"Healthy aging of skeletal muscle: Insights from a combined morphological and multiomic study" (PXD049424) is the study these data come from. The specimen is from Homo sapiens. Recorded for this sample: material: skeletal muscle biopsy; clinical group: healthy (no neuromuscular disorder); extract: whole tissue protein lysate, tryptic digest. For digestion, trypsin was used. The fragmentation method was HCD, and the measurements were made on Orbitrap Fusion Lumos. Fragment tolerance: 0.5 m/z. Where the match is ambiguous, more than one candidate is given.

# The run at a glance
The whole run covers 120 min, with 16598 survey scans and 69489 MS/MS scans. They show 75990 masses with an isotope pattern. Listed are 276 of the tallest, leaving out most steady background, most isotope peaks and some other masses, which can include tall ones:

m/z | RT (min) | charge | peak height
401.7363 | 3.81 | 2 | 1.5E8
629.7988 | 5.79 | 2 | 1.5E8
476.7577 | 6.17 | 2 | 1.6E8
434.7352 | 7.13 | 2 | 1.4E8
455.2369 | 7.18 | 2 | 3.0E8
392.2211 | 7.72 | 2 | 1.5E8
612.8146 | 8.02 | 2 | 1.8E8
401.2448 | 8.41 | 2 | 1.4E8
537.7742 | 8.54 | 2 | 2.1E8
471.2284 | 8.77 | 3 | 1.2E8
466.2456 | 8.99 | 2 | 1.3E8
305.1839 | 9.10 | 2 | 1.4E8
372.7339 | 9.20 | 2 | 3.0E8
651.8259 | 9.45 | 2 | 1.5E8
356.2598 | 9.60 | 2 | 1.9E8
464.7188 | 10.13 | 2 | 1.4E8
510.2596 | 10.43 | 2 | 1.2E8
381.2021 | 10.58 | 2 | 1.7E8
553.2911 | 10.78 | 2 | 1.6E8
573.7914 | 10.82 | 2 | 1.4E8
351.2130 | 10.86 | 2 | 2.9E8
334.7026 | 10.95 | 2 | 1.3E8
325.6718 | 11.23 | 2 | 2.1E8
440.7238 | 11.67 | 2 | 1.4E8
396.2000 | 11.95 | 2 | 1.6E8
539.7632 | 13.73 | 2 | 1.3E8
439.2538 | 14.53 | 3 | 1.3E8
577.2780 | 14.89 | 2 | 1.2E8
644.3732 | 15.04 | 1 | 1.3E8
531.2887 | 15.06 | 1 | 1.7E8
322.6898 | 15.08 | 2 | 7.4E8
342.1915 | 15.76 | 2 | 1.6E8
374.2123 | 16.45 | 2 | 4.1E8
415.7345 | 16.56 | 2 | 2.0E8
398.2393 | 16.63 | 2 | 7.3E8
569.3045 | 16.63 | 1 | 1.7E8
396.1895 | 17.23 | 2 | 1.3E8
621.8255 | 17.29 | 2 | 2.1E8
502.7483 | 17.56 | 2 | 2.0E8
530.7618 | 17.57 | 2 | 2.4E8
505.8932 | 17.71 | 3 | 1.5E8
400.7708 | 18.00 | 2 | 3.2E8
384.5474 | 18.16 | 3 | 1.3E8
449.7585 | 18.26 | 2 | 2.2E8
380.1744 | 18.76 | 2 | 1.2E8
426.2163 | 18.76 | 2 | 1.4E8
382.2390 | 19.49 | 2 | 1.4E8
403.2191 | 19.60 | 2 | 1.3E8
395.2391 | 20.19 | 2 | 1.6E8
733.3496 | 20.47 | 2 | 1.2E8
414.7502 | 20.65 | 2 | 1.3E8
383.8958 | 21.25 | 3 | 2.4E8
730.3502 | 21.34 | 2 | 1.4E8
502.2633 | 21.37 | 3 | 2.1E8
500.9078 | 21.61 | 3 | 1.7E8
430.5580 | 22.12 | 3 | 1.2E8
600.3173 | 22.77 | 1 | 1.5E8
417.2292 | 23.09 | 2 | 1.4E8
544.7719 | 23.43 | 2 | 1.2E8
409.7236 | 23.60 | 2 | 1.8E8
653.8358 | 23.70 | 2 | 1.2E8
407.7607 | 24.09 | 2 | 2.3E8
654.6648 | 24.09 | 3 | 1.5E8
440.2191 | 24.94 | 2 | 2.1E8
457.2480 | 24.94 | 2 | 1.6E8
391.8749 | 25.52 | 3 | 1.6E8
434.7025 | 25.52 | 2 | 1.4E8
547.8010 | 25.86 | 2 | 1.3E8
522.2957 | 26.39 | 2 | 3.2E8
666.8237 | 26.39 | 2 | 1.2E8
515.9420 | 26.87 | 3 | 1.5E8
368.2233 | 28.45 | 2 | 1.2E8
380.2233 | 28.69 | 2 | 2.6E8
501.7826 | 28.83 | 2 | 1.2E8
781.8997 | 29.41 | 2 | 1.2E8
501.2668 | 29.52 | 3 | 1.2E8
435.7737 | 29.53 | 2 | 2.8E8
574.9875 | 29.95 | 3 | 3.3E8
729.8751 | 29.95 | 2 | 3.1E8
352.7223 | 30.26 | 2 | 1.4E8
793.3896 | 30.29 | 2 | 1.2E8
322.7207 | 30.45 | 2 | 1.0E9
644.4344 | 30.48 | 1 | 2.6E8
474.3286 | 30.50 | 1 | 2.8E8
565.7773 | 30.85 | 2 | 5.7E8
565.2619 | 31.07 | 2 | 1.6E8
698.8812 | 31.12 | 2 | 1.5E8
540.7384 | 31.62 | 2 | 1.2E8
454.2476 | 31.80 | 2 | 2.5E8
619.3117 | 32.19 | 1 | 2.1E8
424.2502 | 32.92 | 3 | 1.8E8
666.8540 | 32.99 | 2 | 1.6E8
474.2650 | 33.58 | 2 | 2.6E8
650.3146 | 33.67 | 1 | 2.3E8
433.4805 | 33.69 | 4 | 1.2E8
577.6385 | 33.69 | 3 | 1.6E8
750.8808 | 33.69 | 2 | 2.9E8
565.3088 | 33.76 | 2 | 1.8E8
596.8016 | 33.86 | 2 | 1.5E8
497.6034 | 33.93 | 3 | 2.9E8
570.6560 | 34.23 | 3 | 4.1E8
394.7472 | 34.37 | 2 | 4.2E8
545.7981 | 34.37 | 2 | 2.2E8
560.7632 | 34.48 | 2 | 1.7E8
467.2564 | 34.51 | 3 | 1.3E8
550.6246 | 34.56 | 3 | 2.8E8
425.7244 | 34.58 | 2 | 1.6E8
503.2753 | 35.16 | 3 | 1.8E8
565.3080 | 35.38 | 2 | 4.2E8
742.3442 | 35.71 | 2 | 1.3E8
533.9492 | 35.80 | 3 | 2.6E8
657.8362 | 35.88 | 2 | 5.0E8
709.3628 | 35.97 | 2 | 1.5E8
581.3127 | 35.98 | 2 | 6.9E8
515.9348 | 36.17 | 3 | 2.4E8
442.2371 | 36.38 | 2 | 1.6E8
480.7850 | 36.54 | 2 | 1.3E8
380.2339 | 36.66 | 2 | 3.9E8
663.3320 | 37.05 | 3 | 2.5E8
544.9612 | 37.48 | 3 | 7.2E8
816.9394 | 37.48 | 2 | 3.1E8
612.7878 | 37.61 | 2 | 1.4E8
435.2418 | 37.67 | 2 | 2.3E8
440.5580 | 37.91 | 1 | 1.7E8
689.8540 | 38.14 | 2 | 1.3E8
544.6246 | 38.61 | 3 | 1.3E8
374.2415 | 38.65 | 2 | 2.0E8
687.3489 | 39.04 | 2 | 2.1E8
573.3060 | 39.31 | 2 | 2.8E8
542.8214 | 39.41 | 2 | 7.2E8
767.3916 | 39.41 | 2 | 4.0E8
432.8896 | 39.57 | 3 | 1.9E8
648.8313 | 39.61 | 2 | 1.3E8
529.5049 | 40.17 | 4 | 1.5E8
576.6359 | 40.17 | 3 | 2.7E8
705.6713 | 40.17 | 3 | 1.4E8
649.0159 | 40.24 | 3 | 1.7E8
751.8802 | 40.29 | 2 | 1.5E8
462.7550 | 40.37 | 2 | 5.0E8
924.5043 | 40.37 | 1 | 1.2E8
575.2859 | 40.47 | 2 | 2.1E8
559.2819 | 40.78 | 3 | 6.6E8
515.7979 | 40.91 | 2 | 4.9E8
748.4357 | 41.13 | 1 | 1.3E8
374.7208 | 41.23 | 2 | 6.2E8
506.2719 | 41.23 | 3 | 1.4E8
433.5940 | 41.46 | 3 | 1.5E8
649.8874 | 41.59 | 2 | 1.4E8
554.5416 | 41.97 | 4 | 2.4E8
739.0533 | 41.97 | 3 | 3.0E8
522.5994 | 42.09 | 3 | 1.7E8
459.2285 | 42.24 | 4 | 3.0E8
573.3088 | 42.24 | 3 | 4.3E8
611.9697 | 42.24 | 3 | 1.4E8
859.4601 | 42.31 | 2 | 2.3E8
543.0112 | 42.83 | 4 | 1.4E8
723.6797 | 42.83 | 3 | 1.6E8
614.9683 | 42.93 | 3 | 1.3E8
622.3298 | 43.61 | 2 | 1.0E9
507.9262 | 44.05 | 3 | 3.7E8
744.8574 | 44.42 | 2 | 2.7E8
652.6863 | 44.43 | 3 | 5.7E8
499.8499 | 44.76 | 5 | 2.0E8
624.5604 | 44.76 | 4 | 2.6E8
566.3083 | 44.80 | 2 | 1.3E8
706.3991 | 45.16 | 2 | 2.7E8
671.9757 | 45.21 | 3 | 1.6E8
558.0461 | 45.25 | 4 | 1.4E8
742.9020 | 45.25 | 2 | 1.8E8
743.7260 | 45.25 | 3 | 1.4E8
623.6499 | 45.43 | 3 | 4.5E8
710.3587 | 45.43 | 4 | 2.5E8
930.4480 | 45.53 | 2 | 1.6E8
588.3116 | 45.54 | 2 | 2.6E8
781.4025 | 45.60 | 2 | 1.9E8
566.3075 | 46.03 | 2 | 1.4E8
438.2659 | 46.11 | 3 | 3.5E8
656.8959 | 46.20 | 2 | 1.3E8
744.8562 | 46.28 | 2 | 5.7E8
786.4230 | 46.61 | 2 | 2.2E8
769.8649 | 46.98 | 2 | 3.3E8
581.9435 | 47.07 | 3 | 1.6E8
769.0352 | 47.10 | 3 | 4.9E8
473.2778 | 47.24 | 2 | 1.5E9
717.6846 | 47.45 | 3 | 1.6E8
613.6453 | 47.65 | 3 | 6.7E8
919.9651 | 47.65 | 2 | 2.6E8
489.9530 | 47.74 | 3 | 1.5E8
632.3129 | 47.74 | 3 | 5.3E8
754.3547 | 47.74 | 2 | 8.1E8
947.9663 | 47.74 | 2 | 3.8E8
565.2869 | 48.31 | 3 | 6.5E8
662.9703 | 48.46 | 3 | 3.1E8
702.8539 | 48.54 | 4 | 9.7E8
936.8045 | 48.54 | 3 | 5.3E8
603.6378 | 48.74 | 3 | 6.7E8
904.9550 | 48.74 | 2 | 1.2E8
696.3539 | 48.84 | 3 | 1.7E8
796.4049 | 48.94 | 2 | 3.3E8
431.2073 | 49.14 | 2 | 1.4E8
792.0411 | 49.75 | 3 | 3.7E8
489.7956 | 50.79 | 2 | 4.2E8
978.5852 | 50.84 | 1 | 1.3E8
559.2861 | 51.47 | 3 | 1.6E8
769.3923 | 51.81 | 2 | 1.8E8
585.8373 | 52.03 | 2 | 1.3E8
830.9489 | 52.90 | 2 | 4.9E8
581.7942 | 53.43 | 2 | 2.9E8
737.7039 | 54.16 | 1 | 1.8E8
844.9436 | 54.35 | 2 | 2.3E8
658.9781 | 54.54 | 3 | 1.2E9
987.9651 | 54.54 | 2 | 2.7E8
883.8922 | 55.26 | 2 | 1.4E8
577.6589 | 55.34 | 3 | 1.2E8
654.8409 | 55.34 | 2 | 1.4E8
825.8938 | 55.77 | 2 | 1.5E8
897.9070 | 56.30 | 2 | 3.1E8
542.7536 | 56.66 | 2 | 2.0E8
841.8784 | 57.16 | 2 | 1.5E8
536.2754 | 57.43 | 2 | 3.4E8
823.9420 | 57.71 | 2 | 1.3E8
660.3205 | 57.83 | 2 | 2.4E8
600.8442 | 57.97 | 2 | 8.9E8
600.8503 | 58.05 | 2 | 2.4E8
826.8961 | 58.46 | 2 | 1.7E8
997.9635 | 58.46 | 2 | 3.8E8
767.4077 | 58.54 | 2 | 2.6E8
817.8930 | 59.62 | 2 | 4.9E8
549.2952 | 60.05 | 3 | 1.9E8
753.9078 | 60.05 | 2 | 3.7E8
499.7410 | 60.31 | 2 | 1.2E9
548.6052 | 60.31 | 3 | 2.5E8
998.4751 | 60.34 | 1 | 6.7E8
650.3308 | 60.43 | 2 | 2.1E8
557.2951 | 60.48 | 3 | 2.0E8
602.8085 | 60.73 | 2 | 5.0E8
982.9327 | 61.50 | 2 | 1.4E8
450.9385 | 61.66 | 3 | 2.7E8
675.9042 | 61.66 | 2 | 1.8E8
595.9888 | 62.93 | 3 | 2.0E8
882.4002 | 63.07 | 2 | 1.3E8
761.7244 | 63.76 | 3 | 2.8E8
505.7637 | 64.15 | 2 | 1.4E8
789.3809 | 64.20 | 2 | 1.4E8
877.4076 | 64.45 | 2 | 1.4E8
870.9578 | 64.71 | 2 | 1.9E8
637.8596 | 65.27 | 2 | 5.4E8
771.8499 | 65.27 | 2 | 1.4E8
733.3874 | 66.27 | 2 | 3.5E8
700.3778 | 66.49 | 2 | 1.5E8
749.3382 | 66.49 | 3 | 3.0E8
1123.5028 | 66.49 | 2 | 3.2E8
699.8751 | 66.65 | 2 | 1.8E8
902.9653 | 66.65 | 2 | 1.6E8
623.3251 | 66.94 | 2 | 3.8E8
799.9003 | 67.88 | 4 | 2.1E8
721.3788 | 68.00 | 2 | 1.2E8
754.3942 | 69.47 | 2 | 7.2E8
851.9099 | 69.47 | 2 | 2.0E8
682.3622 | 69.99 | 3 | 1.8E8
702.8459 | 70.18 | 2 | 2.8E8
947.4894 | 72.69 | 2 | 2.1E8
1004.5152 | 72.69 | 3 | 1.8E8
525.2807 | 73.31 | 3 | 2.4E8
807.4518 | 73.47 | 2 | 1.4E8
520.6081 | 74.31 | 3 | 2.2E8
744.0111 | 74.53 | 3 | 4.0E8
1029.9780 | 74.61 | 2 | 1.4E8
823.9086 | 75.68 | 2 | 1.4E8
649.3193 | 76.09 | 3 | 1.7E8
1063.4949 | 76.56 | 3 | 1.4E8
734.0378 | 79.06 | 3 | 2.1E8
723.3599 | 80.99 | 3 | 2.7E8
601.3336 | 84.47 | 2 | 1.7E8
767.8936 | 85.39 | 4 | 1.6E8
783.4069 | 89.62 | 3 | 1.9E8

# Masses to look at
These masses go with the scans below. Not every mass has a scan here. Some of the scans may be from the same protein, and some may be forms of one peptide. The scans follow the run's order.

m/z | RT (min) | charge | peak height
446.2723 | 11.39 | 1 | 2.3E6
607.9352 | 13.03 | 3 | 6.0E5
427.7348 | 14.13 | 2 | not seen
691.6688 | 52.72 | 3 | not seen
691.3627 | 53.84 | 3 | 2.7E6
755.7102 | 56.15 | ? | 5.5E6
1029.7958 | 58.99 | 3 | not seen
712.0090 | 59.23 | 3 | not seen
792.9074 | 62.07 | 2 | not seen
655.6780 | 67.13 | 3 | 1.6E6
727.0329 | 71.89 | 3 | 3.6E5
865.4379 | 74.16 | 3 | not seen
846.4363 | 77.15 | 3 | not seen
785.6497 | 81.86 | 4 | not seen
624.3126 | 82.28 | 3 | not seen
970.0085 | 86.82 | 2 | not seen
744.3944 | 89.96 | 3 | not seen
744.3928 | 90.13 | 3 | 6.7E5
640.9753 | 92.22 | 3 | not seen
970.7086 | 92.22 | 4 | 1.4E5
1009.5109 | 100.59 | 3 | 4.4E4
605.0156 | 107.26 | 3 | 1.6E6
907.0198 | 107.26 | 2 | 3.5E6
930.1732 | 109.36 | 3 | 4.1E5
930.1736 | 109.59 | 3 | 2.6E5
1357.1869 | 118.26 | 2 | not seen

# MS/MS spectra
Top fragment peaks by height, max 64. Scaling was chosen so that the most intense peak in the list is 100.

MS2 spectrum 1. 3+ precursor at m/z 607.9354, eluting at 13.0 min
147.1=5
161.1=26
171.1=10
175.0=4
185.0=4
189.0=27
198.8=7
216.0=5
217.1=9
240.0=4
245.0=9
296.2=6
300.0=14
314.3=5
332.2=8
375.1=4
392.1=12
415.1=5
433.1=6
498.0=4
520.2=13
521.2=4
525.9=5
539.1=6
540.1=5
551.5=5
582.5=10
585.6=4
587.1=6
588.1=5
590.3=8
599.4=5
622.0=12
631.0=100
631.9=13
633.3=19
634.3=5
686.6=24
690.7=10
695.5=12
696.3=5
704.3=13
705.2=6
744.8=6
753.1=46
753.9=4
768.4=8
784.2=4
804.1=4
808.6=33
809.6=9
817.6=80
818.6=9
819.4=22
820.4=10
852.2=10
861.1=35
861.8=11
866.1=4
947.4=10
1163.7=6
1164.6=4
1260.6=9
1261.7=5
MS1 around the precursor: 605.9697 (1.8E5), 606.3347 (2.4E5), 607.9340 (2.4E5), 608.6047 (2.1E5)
Fragment assignments: 161.1 is a2 | 171.1 is b2-H2O | 175.0 is y1 | 189.0 is b2 | 217.1 is b4++ | 300.0 is b3-H2O | 375.1 is y3-NH3 | 392.1 is y3 | 433.1 is b4 | 520.2 is y4 | 521.2 is y4 13C | 582.5 is y10++ | 622.0 is y11-H2O++ | 631.0 is y11++ | 633.3 is y5 | 634.3 is y5 13C | 695.5 is y12++ | 704.3 is y6 | 705.2 is y6 13C | 753.1 is y13++ | 817.6 is y14++ | 819.4 is y7 | 820.4 is y7 13C | 861.1 is y15++ | 947.4 is y8 | 1260.6 is y11 | 1261.7 is y11 13C
Putative IDs:
1. TSEDEPSEKDALQC[Carbamidomethyl]GR: secure, 99%
From: Fructose-1,6-bisphosphatase isozyme 2 (FBP2, O00757)

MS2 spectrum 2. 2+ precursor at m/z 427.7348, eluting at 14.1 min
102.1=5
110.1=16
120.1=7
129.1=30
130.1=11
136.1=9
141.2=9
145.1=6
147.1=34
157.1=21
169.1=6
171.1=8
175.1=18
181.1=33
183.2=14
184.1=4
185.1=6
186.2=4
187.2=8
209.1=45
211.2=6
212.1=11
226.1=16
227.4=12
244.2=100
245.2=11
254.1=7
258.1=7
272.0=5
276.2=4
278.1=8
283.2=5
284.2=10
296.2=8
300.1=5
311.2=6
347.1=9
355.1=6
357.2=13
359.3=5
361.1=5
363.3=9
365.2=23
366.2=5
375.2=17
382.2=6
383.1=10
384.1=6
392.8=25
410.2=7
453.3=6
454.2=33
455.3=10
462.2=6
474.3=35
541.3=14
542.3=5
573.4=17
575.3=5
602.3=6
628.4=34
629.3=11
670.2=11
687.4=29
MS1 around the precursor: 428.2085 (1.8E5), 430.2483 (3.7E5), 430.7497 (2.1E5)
Fragment assignments: 102.1 is a1 | 129.1 is y1-H2O | 147.1 is y1 | 209.1 is b2-H2O | 226.1 is y2-H2O | 244.2 is y2 | 296.2 is b3-H2O | 357.2 is y3 | 363.3 is y7++ | 383.1 is b4-H2O | 454.2 is y4 | 455.3 is y4 13C | 541.3 is y5 | 542.3 is y5 13C | 628.4 is y6 | 629.3 is y6 13C
Putative IDs:
1. EPSSPLPK: secure, 99%
From: Junctional sarcoplasmic reticulum protein 1 (JSRP1, Q96MG2)

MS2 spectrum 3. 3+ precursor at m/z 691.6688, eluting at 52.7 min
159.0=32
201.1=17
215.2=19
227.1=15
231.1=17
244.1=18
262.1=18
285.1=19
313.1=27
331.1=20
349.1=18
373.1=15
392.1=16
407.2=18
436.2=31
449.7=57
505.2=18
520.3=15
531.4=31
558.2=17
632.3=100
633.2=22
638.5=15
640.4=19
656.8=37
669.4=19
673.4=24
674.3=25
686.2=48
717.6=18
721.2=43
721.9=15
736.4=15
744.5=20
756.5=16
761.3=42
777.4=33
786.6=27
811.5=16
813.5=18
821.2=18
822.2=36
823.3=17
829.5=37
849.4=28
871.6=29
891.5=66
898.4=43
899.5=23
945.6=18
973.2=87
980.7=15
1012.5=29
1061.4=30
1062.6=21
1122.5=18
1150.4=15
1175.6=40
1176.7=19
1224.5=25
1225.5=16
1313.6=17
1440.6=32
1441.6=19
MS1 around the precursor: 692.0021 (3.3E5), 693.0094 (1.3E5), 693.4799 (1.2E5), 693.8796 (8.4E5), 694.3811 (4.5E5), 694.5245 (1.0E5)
Fragment assignments: 244.1 is y2-H2O | 262.1 is y2 | 331.1 is y3-H2O | 349.1 is y3 | 407.2 is b3 | 436.2 is y4 | 449.7 is y8++ | 520.3 is b4 | 531.4 is y9++ | 632.3 is y6 | 633.2 is y6 13C | 656.8 is b10++ | 669.4 is y11++ | 721.2 is y12++ or b11++ | 736.4 is b6 | 761.3 is y7 | 777.4 is y13++ | 849.4 is b7 | 891.5 is y15++ | 898.4 is y8 | 899.5 is y8 13C | 973.2 is y16++ | 1012.5 is b8 | 1061.4 is y9 | 1062.6 is y9 13C | 1175.6 is b9 | 1176.7 is b9 13C | 1224.5 is y10 | 1225.5 is y10 13C | 1440.6 is y12
Putative IDs:
1. KYDLLCLYYHEPVSSDK: secure, 99%
From: Calsequestrin-2 (CASQ2, O14958)

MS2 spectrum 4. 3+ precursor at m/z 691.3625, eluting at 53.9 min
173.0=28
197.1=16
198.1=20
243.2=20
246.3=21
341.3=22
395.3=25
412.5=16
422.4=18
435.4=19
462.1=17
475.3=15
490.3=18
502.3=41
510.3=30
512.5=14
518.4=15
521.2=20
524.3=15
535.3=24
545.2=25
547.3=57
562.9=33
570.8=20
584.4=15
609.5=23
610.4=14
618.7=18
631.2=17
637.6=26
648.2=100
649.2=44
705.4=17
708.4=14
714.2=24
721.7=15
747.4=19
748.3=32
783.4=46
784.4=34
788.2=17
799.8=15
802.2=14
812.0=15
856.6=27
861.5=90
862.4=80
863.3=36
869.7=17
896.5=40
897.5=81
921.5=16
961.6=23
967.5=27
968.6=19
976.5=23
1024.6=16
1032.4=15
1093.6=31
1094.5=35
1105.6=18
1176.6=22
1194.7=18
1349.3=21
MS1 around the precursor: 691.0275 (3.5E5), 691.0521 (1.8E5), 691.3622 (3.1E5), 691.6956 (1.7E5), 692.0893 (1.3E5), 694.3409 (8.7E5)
Fragment assignments: 246.3 is y2 | 475.3 is b10-H2O++ | 490.3 is y4 | 535.3 is a6 | 547.3 is y5 | 631.2 is y6-NH3 | 648.2 is y6 | 649.2 is y6 13C | 708.4 is b7-H2O | 747.4 is y7 | 783.4 is b8 | 812.0 is y16++ | 896.5 is b9 | 961.6 is y9 | 967.5 is b10 | 968.6 is b10 13C | 1024.6 is b11 | 1093.6 is b12-H2O | 1105.6 is y11 | 1176.6 is y12
Putative IDs:
1. AGLAHLYGIAGSVN[Deamidated]VTGDEVK: probable, 90%
From: Fructose-1,6-bisphosphatase isozyme 2 (FBP2, O00757)

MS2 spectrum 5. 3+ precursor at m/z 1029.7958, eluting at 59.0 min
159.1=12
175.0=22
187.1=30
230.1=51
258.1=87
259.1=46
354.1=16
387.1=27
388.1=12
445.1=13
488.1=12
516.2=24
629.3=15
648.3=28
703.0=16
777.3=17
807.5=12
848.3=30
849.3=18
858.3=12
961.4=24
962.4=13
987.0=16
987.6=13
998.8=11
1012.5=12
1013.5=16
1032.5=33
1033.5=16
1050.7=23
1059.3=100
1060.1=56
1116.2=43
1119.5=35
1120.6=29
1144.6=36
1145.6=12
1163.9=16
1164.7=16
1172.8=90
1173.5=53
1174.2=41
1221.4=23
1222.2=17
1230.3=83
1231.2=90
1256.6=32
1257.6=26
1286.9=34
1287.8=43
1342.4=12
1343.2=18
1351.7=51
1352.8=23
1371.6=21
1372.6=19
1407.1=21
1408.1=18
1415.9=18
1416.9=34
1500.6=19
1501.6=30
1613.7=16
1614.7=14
Fragment assignments: 159.1 is Imm-W | 175.0 is y1 | 230.1 is a2 | 258.1 is b2 | 387.1 is b3 | 516.2 is b4 | 629.3 is b5 | 648.3 is y5 | 777.3 is y6 | 807.5 is y14++ | 848.3 is y7 | 849.3 is y7 13C | 858.3 is b8 | 961.4 is y8 | 962.4 is y8 13C | 987.0 is y17++ | 1032.5 is y9 | 1033.5 is y9 13C | 1059.3 is y19++ | 1119.5 is y10 | 1172.8 is y22++ | 1230.3 is y23++ | 1256.6 is y11 | 1257.6 is y11 13C | 1286.9 is y24++ | 1371.6 is y12 | 1372.6 is y12 13C | 1415.9 is y26++ | 1500.6 is y13 | 1613.7 is y14 | 1614.7 is y14 13C
Putative IDs:
1. AWEELDGGLGSC[Carbamidomethyl]QALEDHSALAETQEDR: secure, 99%
From: Junctional sarcoplasmic reticulum protein 1 (JSRP1, Q96MG2)

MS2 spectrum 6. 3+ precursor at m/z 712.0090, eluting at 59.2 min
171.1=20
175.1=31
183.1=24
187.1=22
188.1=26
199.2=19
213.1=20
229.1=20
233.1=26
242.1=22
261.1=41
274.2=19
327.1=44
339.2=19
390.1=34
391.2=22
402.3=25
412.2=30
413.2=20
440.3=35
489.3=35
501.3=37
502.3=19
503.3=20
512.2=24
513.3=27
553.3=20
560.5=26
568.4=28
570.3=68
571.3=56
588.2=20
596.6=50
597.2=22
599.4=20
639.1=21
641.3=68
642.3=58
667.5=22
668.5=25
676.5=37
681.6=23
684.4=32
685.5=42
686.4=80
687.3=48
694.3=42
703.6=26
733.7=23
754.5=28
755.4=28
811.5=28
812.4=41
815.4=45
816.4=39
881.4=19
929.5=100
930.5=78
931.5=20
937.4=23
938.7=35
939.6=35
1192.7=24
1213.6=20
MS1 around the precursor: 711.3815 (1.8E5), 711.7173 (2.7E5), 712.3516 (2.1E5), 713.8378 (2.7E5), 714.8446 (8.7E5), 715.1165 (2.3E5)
Fragment assignments: 175.1 is y1 | 233.1 is a2 | 261.1 is b2 | 274.2 is y2 | 390.1 is b3 | 402.3 is y3 | 489.3 is b4 or b8++ | 501.3 is y4 | 513.3 is y9-H2O++ | 685.5 is y12++ | 686.4 is y6 | 815.4 is y7 | 930.5 is y8 | 931.5 is y8 13C | 937.4 is y16++
Putative IDs:
1. MEEVYLPDNIN[Deamidated]EGQVQVR: uncertain, 40%
2. MEEVYLPDN[Deamidated]INEGQVQVR: outside chance, 35%
3. MEEVYLPDNINEGQ[Deamidated]VQVR: outside chance, 15%
Localization is not certain.
From: Prostaglandin reductase 2 (PTGR2, Q8N8N7)

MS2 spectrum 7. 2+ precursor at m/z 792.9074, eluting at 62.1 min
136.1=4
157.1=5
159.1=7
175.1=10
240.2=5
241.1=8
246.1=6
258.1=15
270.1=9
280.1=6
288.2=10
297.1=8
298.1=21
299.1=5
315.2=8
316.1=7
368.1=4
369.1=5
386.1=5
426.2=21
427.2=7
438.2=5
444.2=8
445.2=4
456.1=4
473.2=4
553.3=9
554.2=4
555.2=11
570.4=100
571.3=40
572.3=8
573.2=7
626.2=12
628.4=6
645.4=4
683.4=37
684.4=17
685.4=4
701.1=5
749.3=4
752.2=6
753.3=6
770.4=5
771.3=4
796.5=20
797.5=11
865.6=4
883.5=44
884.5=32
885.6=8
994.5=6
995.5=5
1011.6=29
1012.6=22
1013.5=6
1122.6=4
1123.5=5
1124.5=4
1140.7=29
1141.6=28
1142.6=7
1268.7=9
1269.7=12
Fragment assignments: 157.1 is y1-H2O | 159.1 is Imm-W | 175.1 is y1 | 246.1 is y2 | 288.2 is a2 | 298.1 is b2-H2O | 316.1 is b2 | 426.2 is b3-H2O | 444.2 is b3 | 473.2 is y4 | 553.3 is y5-NH3 | 554.2 is y5-NH3 13C | 555.2 is b4-H2O | 570.4 is y5 | 571.3 is y5 13C | 573.2 is b4 | 683.4 is y6 | 684.4 is y6 13C | 796.5 is y7 | 797.5 is y7 13C | 865.6 is y8-H2O | 883.5 is y8 | 884.5 is y8 13C | 994.5 is y9-H2O | 1012.6 is y9 | 1013.5 is y9 13C | 1141.6 is y10 | 1142.6 is y10 13C | 1269.7 is y11
Putative IDs:
1. EWQEQ[Deamidated]SIIPNLAR: probable, 95%
From: Protein NipSnap homolog 3B (NIPSNAP3B, Q9BS92)

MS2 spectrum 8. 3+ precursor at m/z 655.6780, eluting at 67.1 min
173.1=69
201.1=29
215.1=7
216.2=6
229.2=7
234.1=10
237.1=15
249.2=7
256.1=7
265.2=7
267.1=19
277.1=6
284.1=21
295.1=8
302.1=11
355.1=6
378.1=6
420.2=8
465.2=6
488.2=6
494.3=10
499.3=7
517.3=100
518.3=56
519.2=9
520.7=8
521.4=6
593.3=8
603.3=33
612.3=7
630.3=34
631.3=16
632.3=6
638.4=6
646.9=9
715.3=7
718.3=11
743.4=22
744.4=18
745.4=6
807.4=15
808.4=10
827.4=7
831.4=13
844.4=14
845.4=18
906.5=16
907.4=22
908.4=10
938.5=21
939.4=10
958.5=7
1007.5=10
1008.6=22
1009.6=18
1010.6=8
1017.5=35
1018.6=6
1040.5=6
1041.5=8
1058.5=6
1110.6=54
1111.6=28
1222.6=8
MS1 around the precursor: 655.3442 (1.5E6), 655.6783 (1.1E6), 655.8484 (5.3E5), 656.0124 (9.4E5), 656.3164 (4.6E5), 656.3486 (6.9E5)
Fragment assignments: 201.1 is a2 | 229.2 is b2 | 234.1 is y2 | 420.2 is y3 | 499.3 is y4-H2O | 517.3 is y4 | 521.4 is b9-H2O++ | 603.3 is b10-H2O++ or b10-NH3++ | 630.3 is y5 | 631.3 is y5 13C | 743.4 is y6 | 827.4 is b7-H2O | 845.4 is b7 | 906.5 is y7 | 958.5 is b8 | 1007.5 is y8 | 1222.6 is b10
Putative IDs:
1. IDKQ[Deamidated]ETEITYLIPWSK: uncertain, 50%
2. IDKQETEITYLIPWSK selected as M+1: outside chance, 15%
3. another sequence or form: outside chance, 35%
A deamidated peptide is hard to tell from a heavier isotope of the unmodified one.
From: Protein NipSnap homolog 3B (NIPSNAP3B, Q9BS92), if the peptide is right

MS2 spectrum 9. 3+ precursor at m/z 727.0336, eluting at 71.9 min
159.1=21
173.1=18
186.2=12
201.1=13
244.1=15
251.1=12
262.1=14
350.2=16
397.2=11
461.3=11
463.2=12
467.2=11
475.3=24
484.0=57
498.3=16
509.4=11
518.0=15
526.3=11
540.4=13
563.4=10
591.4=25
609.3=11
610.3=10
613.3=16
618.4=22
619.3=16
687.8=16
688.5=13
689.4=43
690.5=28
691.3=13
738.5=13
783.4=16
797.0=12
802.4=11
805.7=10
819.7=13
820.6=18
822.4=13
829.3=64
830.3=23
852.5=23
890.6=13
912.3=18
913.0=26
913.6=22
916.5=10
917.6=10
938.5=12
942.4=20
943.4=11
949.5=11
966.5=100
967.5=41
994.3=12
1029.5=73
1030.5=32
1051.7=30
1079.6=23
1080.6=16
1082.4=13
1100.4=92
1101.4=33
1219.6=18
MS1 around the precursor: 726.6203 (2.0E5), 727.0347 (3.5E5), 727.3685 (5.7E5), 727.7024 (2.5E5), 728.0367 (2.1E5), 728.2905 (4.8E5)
Fragment assignments: 350.2 is b3 | 397.2 is y3 | 463.2 is b4 | 484.0 is b8++ | 498.3 is y4 | 540.4 is b9++ | 563.4 is a5 | 591.4 is b5 | 613.3 is y5 | 738.5 is b6 | 829.3 is y7 | 830.3 is y7 13C | 852.5 is b7 | 938.5 is a8 | 942.4 is y8 | 943.4 is y8 13C | 949.5 is b8-NH3 | 966.5 is b8 | 967.5 is b8 13C | 1029.5 is y9 | 1030.5 is y9 13C | 1079.6 is b9 | 1080.6 is b9 13C | 1082.4 is y10-H2O | 1100.4 is y10 | 1101.4 is y10 13C | 1219.6 is b11-H2O
Putative IDs:
1. VIHLQFNNIASITDDTFCK: secure, 99%
From: Mimecan (OGN, P20774)

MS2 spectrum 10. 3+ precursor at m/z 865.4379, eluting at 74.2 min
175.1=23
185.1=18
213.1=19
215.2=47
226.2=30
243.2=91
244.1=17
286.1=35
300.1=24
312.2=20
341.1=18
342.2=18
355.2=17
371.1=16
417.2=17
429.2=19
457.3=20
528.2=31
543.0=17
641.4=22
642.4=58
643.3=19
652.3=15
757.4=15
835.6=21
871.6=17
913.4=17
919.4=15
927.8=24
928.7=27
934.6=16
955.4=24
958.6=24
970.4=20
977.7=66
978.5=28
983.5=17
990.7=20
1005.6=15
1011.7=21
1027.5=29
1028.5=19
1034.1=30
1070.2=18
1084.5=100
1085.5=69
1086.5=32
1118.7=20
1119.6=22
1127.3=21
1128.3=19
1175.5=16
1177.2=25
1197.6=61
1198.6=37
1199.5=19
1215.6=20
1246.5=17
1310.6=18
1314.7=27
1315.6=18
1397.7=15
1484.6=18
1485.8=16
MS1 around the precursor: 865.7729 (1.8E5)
Fragment assignments: 175.1 is y1 | 213.1 is y3++ | 215.2 is a2 | 243.2 is b2 | 312.2 is y2 | 457.3 is b4 | 528.2 is b5 | 543.0 is y11++ | 641.4 is b6 | 642.4 is y5 | 643.3 is y5 13C | 652.3 is y20+++ | 757.4 is y6 | 835.6 is y17++ | 913.4 is y8 | 927.8 is y19++ | 970.4 is y9 | 977.7 is y20++ | 1005.6 is b22++ | 1027.5 is y10 | 1028.5 is y10 13C | 1034.1 is y21++ | 1084.5 is y11 | 1085.5 is y11 13C | 1127.3 is y23++ | 1197.6 is y12 or b12 | 1310.6 is y13 | 1397.7 is y14 or b14 | 1484.6 is y15 | 1485.8 is y15 13C
Putative IDs:
1. LEVDAIVNAANSSLLGGGGVDGC[Carbamidomethyl]IHR: secure, 99%
From: ADP-ribose glycohydrolase MACROD1 (MACROD1, Q9BQ69)

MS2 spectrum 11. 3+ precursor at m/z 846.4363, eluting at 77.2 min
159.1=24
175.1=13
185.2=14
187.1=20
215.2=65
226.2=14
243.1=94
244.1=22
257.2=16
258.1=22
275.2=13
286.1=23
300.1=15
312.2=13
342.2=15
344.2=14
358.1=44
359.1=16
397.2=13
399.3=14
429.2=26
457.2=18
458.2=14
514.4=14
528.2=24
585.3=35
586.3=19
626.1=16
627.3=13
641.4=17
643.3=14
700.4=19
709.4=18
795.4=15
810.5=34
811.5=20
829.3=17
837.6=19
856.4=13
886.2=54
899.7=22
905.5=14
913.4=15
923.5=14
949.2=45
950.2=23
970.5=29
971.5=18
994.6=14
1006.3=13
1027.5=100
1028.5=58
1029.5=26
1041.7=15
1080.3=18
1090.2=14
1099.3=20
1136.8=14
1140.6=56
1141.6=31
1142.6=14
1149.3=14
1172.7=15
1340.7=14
Compared with scan 10, this peptide measures about 57.00 Da lighter. Recurring here: scan 10's b2, b4, b6, y1 and y2. Moved by the same mass: scan 10's y5 to 585.3, y6 to 700.4, y8 to 856.4, y9 to 913.4, y10 to 970.5.
Fragment assignments: 175.1 is y1 | 215.2 is a2 | 243.1 is b2 | 312.2 is y2 | 342.2 is b3 | 457.2 is b4 | 514.4 is y11++ | 528.2 is y4 or b5 | 585.3 is y5 | 627.3 is y13++ | 641.4 is b6 | 643.3 is b13++ | 700.4 is y6 | 856.4 is y8 | 899.7 is y19++ | 913.4 is y9 | 949.2 is y20++ | 970.5 is y10 | 971.5 is y10 13C | 1027.5 is y11 | 1028.5 is y11 13C | 1140.6 is y12 | 1141.6 is y12 13C | 1340.7 is y14
Putative IDs:
1. LEVDAIVNAANSSLLGGGGVDGCIHR: probable, 90%
From: ADP-ribose glycohydrolase MACROD1 (MACROD1, Q9BQ69)

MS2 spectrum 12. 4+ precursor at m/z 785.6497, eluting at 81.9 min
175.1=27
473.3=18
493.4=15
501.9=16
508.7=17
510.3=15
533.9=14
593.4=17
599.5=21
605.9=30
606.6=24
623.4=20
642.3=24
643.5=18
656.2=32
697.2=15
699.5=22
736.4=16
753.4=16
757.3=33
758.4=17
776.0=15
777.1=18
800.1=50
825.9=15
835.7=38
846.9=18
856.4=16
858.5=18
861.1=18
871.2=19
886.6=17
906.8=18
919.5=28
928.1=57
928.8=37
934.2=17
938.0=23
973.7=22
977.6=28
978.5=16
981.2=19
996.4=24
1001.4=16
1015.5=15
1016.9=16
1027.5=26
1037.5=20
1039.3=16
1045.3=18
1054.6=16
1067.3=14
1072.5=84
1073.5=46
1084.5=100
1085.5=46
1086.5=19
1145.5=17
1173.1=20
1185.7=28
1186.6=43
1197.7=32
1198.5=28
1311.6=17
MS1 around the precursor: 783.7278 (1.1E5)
Fragment assignments: 175.1 is y1 | 533.9 is y16+++ or y11-H2O++ | 593.4 is b11++ | 599.5 is y12++ | 642.3 is y5 | 699.5 is y14++ | 757.3 is y6 | 758.4 is y6 13C | 800.1 is y16++ | 835.7 is y17++ | 856.4 is y7 | 858.5 is a8 | 871.2 is y18++ or b17++ | 886.6 is b8 | 928.1 is y19++ | 977.6 is y20++ | 1001.4 is b9 | 1027.5 is y10 | 1054.6 is b10-H2O | 1072.5 is b10 | 1073.5 is b10 13C | 1084.5 is y11 | 1085.5 is y11 13C | 1185.7 is b11 | 1197.7 is y12 | 1198.5 is y12 13C
Putative IDs:
1. SDITKLEVDAIVNAANSSLLGGGGVDGC[Carbamidomethyl]IHR selected as M+1: uncertain, 45%
2. SDITKLEVDAIVN[Deamidated]AANSSLLGGGGVDGC[Carbamidomethyl]IHR: outside chance, 20%
3. SDITKLEVDAIVNAAN[Deamidated]SSLLGGGGVDGC[Carbamidomethyl]IHR: outside chance, 15%
4. another sequence or form: outside chance, 20%
From: ADP-ribose glycohydrolase MACROD1 (MACROD1, Q9BQ69), if the peptide is right

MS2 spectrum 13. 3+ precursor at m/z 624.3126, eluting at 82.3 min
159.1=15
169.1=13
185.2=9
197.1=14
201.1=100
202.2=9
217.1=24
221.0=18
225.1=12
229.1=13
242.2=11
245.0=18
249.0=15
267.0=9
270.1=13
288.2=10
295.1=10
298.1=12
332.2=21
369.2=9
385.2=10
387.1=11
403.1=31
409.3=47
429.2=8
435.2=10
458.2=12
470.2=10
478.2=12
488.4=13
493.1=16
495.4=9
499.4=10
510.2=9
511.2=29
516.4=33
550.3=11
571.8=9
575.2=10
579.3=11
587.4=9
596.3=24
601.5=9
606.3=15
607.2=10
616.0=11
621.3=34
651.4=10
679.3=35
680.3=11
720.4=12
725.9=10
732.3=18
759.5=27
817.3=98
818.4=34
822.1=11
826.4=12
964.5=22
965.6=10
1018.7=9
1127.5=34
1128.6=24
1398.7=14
Fragment assignments: 201.1 is a2 | 229.1 is b2 | 298.1 is a3 | 369.2 is y3-H2O | 387.1 is y3 | 409.3 is y7++ | 458.2 is y4 | 516.4 is y13+++ | 621.3 is y5 | 720.4 is y6 | 817.3 is y7 | 818.4 is y7 13C | 822.1 is y14++ | 964.5 is y8 | 965.6 is y8 13C | 1127.5 is y9 | 1128.6 is y9 13C | 1398.7 is y12
Putative IDs:
1. DIPFSAIYFPVYAHCK: secure, 99%
From: Electrogenic aspartate/glutamate antiporter SLC25A12, mitochondrial (SLC25A12, O75746)

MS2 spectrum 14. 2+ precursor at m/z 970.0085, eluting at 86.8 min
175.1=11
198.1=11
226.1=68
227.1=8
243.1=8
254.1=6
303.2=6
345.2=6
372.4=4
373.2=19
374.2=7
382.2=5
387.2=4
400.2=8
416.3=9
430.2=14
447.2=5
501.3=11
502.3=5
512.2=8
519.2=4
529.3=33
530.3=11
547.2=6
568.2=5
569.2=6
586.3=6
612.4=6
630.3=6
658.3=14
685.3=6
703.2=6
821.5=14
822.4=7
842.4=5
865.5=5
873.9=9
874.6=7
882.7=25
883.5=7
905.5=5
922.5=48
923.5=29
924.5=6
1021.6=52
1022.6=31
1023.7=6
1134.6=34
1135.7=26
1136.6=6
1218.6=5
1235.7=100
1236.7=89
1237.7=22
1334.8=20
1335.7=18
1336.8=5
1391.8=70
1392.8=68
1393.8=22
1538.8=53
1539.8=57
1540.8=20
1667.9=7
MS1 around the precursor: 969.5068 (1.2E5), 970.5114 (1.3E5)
Fragment assignments: 175.1 is b2 or y1 | 254.1 is b3-H2O | 303.2 is y2 | 382.2 is b4-H2O | 400.2 is b4 | 416.3 is y3 | 512.2 is y4-NH3 | 519.2 is a5 | 529.3 is y4 or b5-H2O | 547.2 is b5 | 586.3 is b6-H2O | 658.3 is y5 | 685.3 is b7-H2O | 703.2 is b7 | 821.5 is y6 | 822.4 is y6 13C | 882.7 is y15++ | 905.5 is y7-NH3 | 922.5 is y7 | 923.5 is y7 13C | 1021.6 is y8 | 1022.6 is y8 13C | 1134.6 is y9 | 1135.7 is y9 13C | 1218.6 is y10-NH3 | 1235.7 is y10 | 1236.7 is y10 13C | 1334.8 is y11 | 1335.7 is y11 13C | 1391.8 is y12 | 1392.8 is y12 13C | 1538.8 is y13 | 1539.8 is y13 13C
Putative IDs:
1. SSPQFGVTLVTYELLQR selected as M+1: favoured, 65%
2. another sequence or form: outside chance, 35%
From: Electrogenic aspartate/glutamate antiporter SLC25A12, mitochondrial (SLC25A12, O75746), if the peptide is right

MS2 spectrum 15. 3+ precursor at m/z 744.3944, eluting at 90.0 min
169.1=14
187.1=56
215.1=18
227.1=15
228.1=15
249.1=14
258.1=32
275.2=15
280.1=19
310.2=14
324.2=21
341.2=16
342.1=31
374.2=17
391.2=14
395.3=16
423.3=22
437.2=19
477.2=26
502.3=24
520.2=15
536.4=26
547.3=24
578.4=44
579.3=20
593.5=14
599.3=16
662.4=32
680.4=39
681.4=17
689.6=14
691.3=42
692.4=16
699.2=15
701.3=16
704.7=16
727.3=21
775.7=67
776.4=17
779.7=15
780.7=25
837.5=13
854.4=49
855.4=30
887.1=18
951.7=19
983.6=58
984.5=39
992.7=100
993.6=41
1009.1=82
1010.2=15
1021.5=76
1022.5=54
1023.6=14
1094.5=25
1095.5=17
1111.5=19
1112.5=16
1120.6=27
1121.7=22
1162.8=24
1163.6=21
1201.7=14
Fragment assignments: 169.1 is a2 | 275.2 is y2 | 310.2 is b3 | 374.2 is y3 | 395.3 is a4 | 423.3 is b4 | 477.2 is y4 | 502.3 is b10-H2O++ | 536.4 is b5 | 578.4 is y5 | 579.3 is y5 13C | 593.5 is b6 | 662.4 is b7-H2O | 680.4 is b7 | 681.4 is b7 13C | 689.6 is b13++ | 691.3 is y6 | 692.4 is y6 13C | 854.4 is y7 | 855.4 is y7 13C | 983.6 is y8 | 984.5 is y8 13C | 1021.5 is b10 | 1022.5 is b10 13C | 1094.5 is y9-NH3 | 1095.5 is y9-NH3 13C | 1111.5 is y9 | 1112.5 is y9 13C | 1120.6 is b11 | 1121.7 is b11 13C
Putative IDs:
1. VPLILGSPEDVQEYLTCVQK: secure, 99%
From: Fructose-1,6-bisphosphatase isozyme 2 (FBP2, O00757)

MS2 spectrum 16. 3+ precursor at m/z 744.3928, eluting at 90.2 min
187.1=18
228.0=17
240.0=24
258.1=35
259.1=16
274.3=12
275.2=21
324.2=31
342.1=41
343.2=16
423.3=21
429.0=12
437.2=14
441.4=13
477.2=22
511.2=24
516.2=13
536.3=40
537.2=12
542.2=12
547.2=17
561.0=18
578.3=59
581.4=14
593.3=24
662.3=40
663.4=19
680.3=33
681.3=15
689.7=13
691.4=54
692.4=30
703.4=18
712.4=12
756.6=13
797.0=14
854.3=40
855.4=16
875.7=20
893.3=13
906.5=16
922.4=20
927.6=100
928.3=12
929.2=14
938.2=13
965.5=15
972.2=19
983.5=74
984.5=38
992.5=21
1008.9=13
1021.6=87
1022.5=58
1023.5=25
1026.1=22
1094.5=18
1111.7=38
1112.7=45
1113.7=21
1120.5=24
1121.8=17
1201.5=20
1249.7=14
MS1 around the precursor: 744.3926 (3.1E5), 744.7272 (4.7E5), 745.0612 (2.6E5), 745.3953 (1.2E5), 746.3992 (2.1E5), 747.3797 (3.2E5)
The same precursor as scan 15 and at about the same time. Shared peaks include that scan's b13++, y2, y4, y5, y6, y7, y8 and y9.
Fragment assignments: 275.2 is y2 | 423.3 is b4 | 477.2 is y4 | 511.2 is b10++ | 536.3 is b5 | 537.2 is b5 13C | 561.0 is b11++ | 578.3 is y5 | 593.3 is b6 | 680.3 is b7 or b13-H2O++ | 689.7 is b13++ | 691.4 is y6 | 692.4 is y6 13C | 854.3 is y7 | 855.4 is y7 13C | 906.5 is b9 | 965.5 is y8-H2O | 983.5 is y8 | 984.5 is y8 13C | 1021.6 is b10 | 1022.5 is b10 13C | 1094.5 is y9-NH3 | 1111.7 is y9 | 1120.5 is b11
Putative IDs:
1. VPLILGSPEDVQEYLTCVQK: secure, 99%
From: Fructose-1,6-bisphosphatase isozyme 2 (FBP2, O00757)

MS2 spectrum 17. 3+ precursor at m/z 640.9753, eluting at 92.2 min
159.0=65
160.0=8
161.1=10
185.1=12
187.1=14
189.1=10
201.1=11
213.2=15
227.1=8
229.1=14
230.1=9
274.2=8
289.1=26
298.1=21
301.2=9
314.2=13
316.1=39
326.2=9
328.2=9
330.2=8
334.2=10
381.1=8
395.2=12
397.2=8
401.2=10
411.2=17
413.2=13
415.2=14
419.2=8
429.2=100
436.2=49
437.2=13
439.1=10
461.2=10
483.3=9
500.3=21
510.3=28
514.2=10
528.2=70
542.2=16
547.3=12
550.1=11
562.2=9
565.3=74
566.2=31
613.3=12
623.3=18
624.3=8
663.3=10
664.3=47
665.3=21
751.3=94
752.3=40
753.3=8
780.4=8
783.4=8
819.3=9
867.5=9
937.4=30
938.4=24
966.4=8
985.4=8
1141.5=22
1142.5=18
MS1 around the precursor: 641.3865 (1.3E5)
Fragment assignments: 159.0 is Imm-W | 161.1 is a2 | 189.1 is b2 | 274.2 is y5-H2O++ | 289.1 is y3 | 334.2 is b3-H2O | 411.2 is a4 | 419.2 is b8++ or y4-NH3 | 436.2 is y4 | 437.2 is y4 13C | 439.1 is b4 | 547.3 is y5-H2O | 565.3 is y5 | 566.2 is y5 13C | 663.3 is b6-H2O | 664.3 is y6 | 665.3 is y6 13C | 751.3 is y7 | 752.3 is y7 13C | 780.4 is b7 | 819.3 is b8-H2O | 937.4 is y8 | 1141.5 is y10 | 1142.5 is y10 13C
Putative IDs:
1. TSYSELVGFWSVEFGGR: secure, 99%
From: Protein NipSnap homolog 3B (NIPSNAP3B, Q9BS92)

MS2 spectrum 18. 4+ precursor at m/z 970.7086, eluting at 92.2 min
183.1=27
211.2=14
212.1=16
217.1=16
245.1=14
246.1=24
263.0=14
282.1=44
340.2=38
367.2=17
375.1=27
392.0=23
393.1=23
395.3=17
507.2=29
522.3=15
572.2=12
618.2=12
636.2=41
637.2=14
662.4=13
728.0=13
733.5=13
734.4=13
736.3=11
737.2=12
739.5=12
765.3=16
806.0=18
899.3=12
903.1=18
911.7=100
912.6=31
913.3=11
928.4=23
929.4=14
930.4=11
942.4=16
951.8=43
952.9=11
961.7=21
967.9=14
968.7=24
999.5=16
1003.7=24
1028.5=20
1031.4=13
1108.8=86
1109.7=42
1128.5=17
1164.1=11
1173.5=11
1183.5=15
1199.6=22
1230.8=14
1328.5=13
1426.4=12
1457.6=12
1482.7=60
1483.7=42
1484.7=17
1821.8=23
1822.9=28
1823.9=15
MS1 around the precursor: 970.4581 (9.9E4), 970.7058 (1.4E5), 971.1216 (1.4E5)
Fragment assignments: 246.1 is y2 or b2 | 375.1 is b3 | 522.3 is y4 | 572.2 is b5-NH3 | 736.3 is b6 | 739.5 is y19+++ | 806.0 is y13++ | 899.3 is b7 | 911.7 is y15++ | 967.9 is y16++ | 1003.7 is y17++ | 1028.5 is b8 | 1108.8 is y19++ | 1164.1 is y20-H2O++ | 1173.5 is y20++ | 1230.8 is y21++ | 1426.4 is y24++ | 1482.7 is y12 | 1483.7 is y12 13C | 1821.8 is y15 | 1822.9 is y15 13C
Putative IDs:
1. MNEVDFYEPFM[Oxidation]DEPIAIPNKPYTEEELVEFVK selected as M+1: probable, 85%
2. another sequence or form: outside chance, 15%
From: Calsequestrin-2 (CASQ2, O14958)

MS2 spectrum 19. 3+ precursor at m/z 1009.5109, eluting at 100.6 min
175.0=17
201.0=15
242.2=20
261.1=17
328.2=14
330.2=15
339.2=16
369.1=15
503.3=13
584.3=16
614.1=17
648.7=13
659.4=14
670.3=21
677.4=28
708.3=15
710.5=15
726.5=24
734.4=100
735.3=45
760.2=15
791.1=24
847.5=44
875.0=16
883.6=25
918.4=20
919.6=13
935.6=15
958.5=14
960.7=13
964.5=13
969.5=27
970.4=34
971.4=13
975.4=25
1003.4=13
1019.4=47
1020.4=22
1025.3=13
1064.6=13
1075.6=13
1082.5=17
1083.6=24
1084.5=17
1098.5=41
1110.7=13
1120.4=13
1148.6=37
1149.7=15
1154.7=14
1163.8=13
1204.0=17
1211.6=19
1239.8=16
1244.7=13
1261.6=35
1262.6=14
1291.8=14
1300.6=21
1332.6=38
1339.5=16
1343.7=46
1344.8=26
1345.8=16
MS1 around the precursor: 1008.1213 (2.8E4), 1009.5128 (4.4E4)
Fragment assignments: 175.0 is y1 | 330.2 is b5++ | 339.2 is y6++ | 670.3 is b11++ | 677.4 is y6 | 734.4 is y7 | 735.3 is y7 13C | 760.2 is b6 | 847.5 is y8 | 883.6 is b15++ | 918.4 is y9 | 919.6 is y9 13C | 970.4 is b8 | 971.4 is b8 13C | 1019.4 is y10 | 1020.4 is y10 13C | 1098.5 is b9 | 1148.6 is y11 | 1149.7 is y11 13C | 1204.0 is b22++ | 1211.6 is b10 | 1261.6 is y12 | 1262.6 is y12 13C | 1332.6 is y13 | 1339.5 is b11
Putative IDs:
1. EEREDTPIQLQELLALETALGGQCVDR: secure, 99%
From: Telethonin (TCAP, O15273)

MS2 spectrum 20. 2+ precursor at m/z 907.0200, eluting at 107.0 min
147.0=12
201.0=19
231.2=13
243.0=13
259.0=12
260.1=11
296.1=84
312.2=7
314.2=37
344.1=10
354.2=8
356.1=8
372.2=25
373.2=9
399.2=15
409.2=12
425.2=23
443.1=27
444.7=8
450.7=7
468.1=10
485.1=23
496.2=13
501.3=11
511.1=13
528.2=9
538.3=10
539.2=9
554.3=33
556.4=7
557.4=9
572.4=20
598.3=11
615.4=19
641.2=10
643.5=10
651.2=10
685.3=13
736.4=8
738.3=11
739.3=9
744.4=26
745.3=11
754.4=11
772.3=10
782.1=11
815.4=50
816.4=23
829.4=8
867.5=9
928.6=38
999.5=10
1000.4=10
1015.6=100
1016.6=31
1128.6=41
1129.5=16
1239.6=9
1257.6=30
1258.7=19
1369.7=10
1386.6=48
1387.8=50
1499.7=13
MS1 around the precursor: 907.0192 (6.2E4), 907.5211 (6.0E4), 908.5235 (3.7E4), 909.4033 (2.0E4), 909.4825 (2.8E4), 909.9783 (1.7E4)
Fragment assignments: 147.0 is y1 | 201.0 is b2 | 243.0 is y2-NH3 | 296.1 is b3-H2O | 314.2 is b3 | 356.1 is y3-NH3 | 373.2 is y3 | 399.2 is a4 | 409.2 is b4-H2O | 501.3 is y4 | 528.2 is a5 | 538.3 is b5-H2O | 598.3 is y5-NH3 | 615.4 is y5 | 685.3 is b6 | 744.4 is y6 | 745.3 is y6 13C | 815.4 is y7 | 816.4 is y7 13C | 867.5 is b8-H2O | 928.6 is y8 | 1015.6 is y9 | 1016.6 is y9 13C | 1128.6 is y10 | 1129.5 is y10 13C | 1239.6 is y11-H2O | 1257.6 is y11 | 1258.7 is y11 13C | 1369.7 is y12-NH3 | 1386.6 is y12 | 1387.8 is y12 13C | 1499.7 is y13
Putative IDs:
1. LSLLEELSLAENQLLK: secure, 99%
From: Mimecan (OGN, P20774)

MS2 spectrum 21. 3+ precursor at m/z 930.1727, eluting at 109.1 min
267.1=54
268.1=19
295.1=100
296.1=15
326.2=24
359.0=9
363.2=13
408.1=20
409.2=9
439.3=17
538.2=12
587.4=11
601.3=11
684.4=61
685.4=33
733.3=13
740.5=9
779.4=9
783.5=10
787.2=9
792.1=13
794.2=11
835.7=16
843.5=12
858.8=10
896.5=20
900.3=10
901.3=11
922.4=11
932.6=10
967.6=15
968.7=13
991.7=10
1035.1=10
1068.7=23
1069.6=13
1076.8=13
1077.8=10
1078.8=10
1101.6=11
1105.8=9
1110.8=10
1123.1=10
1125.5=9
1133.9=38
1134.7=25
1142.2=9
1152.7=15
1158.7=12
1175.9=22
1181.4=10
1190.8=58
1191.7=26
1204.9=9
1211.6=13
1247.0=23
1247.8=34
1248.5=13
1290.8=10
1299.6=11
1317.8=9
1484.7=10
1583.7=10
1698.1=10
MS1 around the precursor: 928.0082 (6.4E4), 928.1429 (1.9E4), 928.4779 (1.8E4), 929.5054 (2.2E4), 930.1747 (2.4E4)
Fragment assignments: 267.1 is a2 | 295.1 is b2 | 408.1 is b3 | 587.4 is y5 | 684.4 is y6 | 685.4 is y6 13C | 783.5 is y7 | 896.5 is y8 | 967.6 is y9 | 1068.7 is y10 | 1069.6 is y10 13C | 1101.6 is b22++ | 1190.8 is y24++ | 1247.8 is y25++ | 1583.7 is b16
Putative IDs:
1. FFILCGLGGIISCGTTHTALVPLDLVK: secure, 99%
From: Solute carrier family 25 member 3 (SLC25A3, Q00325)

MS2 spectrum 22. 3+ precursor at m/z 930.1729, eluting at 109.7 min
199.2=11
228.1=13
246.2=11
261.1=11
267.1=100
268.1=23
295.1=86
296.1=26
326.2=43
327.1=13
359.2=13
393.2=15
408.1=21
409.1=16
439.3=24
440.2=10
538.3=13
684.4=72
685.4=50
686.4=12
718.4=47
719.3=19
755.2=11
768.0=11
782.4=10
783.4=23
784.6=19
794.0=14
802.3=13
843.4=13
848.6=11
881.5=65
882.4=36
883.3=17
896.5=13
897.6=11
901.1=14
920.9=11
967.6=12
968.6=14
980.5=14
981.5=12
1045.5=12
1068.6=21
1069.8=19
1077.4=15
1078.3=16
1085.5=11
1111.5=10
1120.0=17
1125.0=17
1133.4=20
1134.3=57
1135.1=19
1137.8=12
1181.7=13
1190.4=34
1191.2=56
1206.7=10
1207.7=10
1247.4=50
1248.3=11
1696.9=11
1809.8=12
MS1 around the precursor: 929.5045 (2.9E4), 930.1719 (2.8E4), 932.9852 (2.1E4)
The same precursor as scan 21. The peaks in common include scan 21's b3, y6, y7, y8, y9, y10, y24++ and y25++.
Fragment assignments: 228.1 is y2-H2O | 246.2 is y2 | 261.1 is b4++ | 267.1 is a2 | 295.1 is b2 | 359.2 is y3 | 408.1 is b3 | 684.4 is y6 | 783.4 is y7 | 881.5 is y26+++ | 896.5 is y8 | 967.6 is y9 | 1045.5 is y21-H2O++ | 1068.6 is y10 | 1134.3 is y23++ | 1191.2 is y24++ | 1206.7 is b24-H2O++ | 1247.4 is y25++
Putative IDs:
1. FFILCGLGGIISCGTTHTALVPLDLVK: probable, 90%
From: Solute carrier family 25 member 3 (SLC25A3, Q00325)

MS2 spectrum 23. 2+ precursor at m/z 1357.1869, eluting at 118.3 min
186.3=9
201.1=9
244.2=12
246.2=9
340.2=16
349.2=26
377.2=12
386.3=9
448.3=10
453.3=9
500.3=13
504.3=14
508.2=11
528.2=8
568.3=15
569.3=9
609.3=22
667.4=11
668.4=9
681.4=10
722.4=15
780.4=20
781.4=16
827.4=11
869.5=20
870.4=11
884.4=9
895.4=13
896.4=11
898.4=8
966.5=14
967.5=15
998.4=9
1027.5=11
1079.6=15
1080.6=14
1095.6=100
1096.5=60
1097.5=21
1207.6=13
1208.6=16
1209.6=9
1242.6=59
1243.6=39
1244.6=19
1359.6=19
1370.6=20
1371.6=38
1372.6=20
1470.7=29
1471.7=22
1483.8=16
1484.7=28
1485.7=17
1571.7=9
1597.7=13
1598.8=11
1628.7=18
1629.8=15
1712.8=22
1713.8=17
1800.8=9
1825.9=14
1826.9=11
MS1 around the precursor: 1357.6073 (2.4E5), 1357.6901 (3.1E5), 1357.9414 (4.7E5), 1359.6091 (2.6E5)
Fragment assignments: 349.2 is b3 | 448.3 is b4 | 504.3 is y5 | 667.4 is y6 | 780.4 is y7 | 895.4 is y8 | 966.5 is y9 | 1079.6 is y10 | 1208.6 is y11 | 1209.6 is y11 13C | 1371.6 is y12 | 1372.6 is y12 13C | 1484.7 is y13 | 1485.7 is y13 13C | 1597.7 is y14 | 1598.8 is y14 13C | 1712.8 is y15 | 1713.8 is y15 13C | 1825.9 is y16 | 1826.9 is y16 13C
Putative IDs:
1. YGQVTPLEIDILYQ[Deamidated]LADLYNASGR: probable, 90%
From: Electrogenic aspartate/glutamate antiporter SLC25A12, mitochondrial (SLC25A12, O75746)

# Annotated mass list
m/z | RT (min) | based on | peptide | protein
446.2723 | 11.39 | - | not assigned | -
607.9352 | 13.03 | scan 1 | TSEDEPSEKDALQC[Carbamidomethyl]GR | FBP2
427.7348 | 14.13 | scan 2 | EPSSPLPK | JSRP1
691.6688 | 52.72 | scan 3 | KYDLLCLYYHEPVSSDK | CASQ2
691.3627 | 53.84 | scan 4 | AGLAHLYGIAGSVN[Deamidated]VTGDEVK | FBP2
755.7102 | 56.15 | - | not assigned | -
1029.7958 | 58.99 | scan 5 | AWEELDGGLGSC[Carbamidomethyl]QALEDHSALAETQEDR | JSRP1
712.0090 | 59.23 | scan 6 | MEEVYLPDNIN[Deamidated]EGQVQVR (site uncertain) | PTGR2
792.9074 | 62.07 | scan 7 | EWQEQ[Deamidated]SIIPNLAR | NIPSNAP3B
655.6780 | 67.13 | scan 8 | IDKQ[Deamidated]ETEITYLIPWSK (only a guess) | NIPSNAP3B, if the peptide is right
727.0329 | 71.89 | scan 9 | VIHLQFNNIASITDDTFCK | OGN
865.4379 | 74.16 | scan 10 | LEVDAIVNAANSSLLGGGGVDGC[Carbamidomethyl]IHR | MACROD1
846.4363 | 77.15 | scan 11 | LEVDAIVNAANSSLLGGGGVDGCIHR | MACROD1
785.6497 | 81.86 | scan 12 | SDITKLEVDAIVNAANSSLLGGGGVDGC[Carbamidomethyl]IHR selected as M+1 (only a guess) | MACROD1, if the peptide is right
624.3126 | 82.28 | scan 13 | DIPFSAIYFPVYAHCK | SLC25A12
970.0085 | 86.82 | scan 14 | SSPQFGVTLVTYELLQR selected as M+1 (uncertain) | SLC25A12, if the peptide is right
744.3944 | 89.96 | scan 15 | VPLILGSPEDVQEYLTCVQK | FBP2
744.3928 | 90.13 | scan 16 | VPLILGSPEDVQEYLTCVQK | FBP2
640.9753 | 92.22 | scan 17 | TSYSELVGFWSVEFGGR | NIPSNAP3B
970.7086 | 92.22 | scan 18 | MNEVDFYEPFM[Oxidation]DEPIAIPNKPYTEEELVEFVK selected as M+1 | CASQ2
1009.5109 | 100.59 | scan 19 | EEREDTPIQLQELLALETALGGQCVDR | TCAP
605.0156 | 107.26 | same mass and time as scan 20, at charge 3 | LSLLEELSLAENQLLK | OGN
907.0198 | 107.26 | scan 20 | LSLLEELSLAENQLLK | OGN
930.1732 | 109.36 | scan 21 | FFILCGLGGIISCGTTHTALVPLDLVK | SLC25A3
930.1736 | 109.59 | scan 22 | FFILCGLGGIISCGTTHTALVPLDLVK | SLC25A3
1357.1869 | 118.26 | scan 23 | YGQVTPLEIDILYQ[Deamidated]LADLYNASGR | SLC25A12

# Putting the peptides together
- Scans 1, 4, 15 and 16: 3 peptides of Fructose-1,6-bisphosphatase isozyme 2 (FBP2, O00757). These scans cover residues 52-72, 143-158 and 315-334 of its 339 residues.
- Scans 2 and 5: 2 peptides of Junctional sarcoplasmic reticulum protein 1 (JSRP1, Q96MG2). These scans cover residues 7-34 and 171-178 of its 331 residues.
- Scans 3 and 18: 2 peptides of Calsequestrin-2 (CASQ2, O14958). These scans cover residues 48-64 and 211-242 of its 399 residues.
- Scans 7 and 17: 2 peptides of Protein NipSnap homolog 3B (NIPSNAP3B, Q9BS92). These scans cover residues 64-80 and 108-120 of its 247 residues. Scan 8 may belong here too.
- Scans 9 and 20: 2 peptides of Mimecan (OGN, P20774). These scans cover residues 166-181 and 238-256 of its 298 residues.
- Scans 13 and 23: 2 peptides of Electrogenic aspartate/glutamate antiporter SLC25A12, mitochondrial (SLC25A12, O75746). These scans cover residues 260-283 and 491-506 of its 678 residues. Scan 14 may belong here too.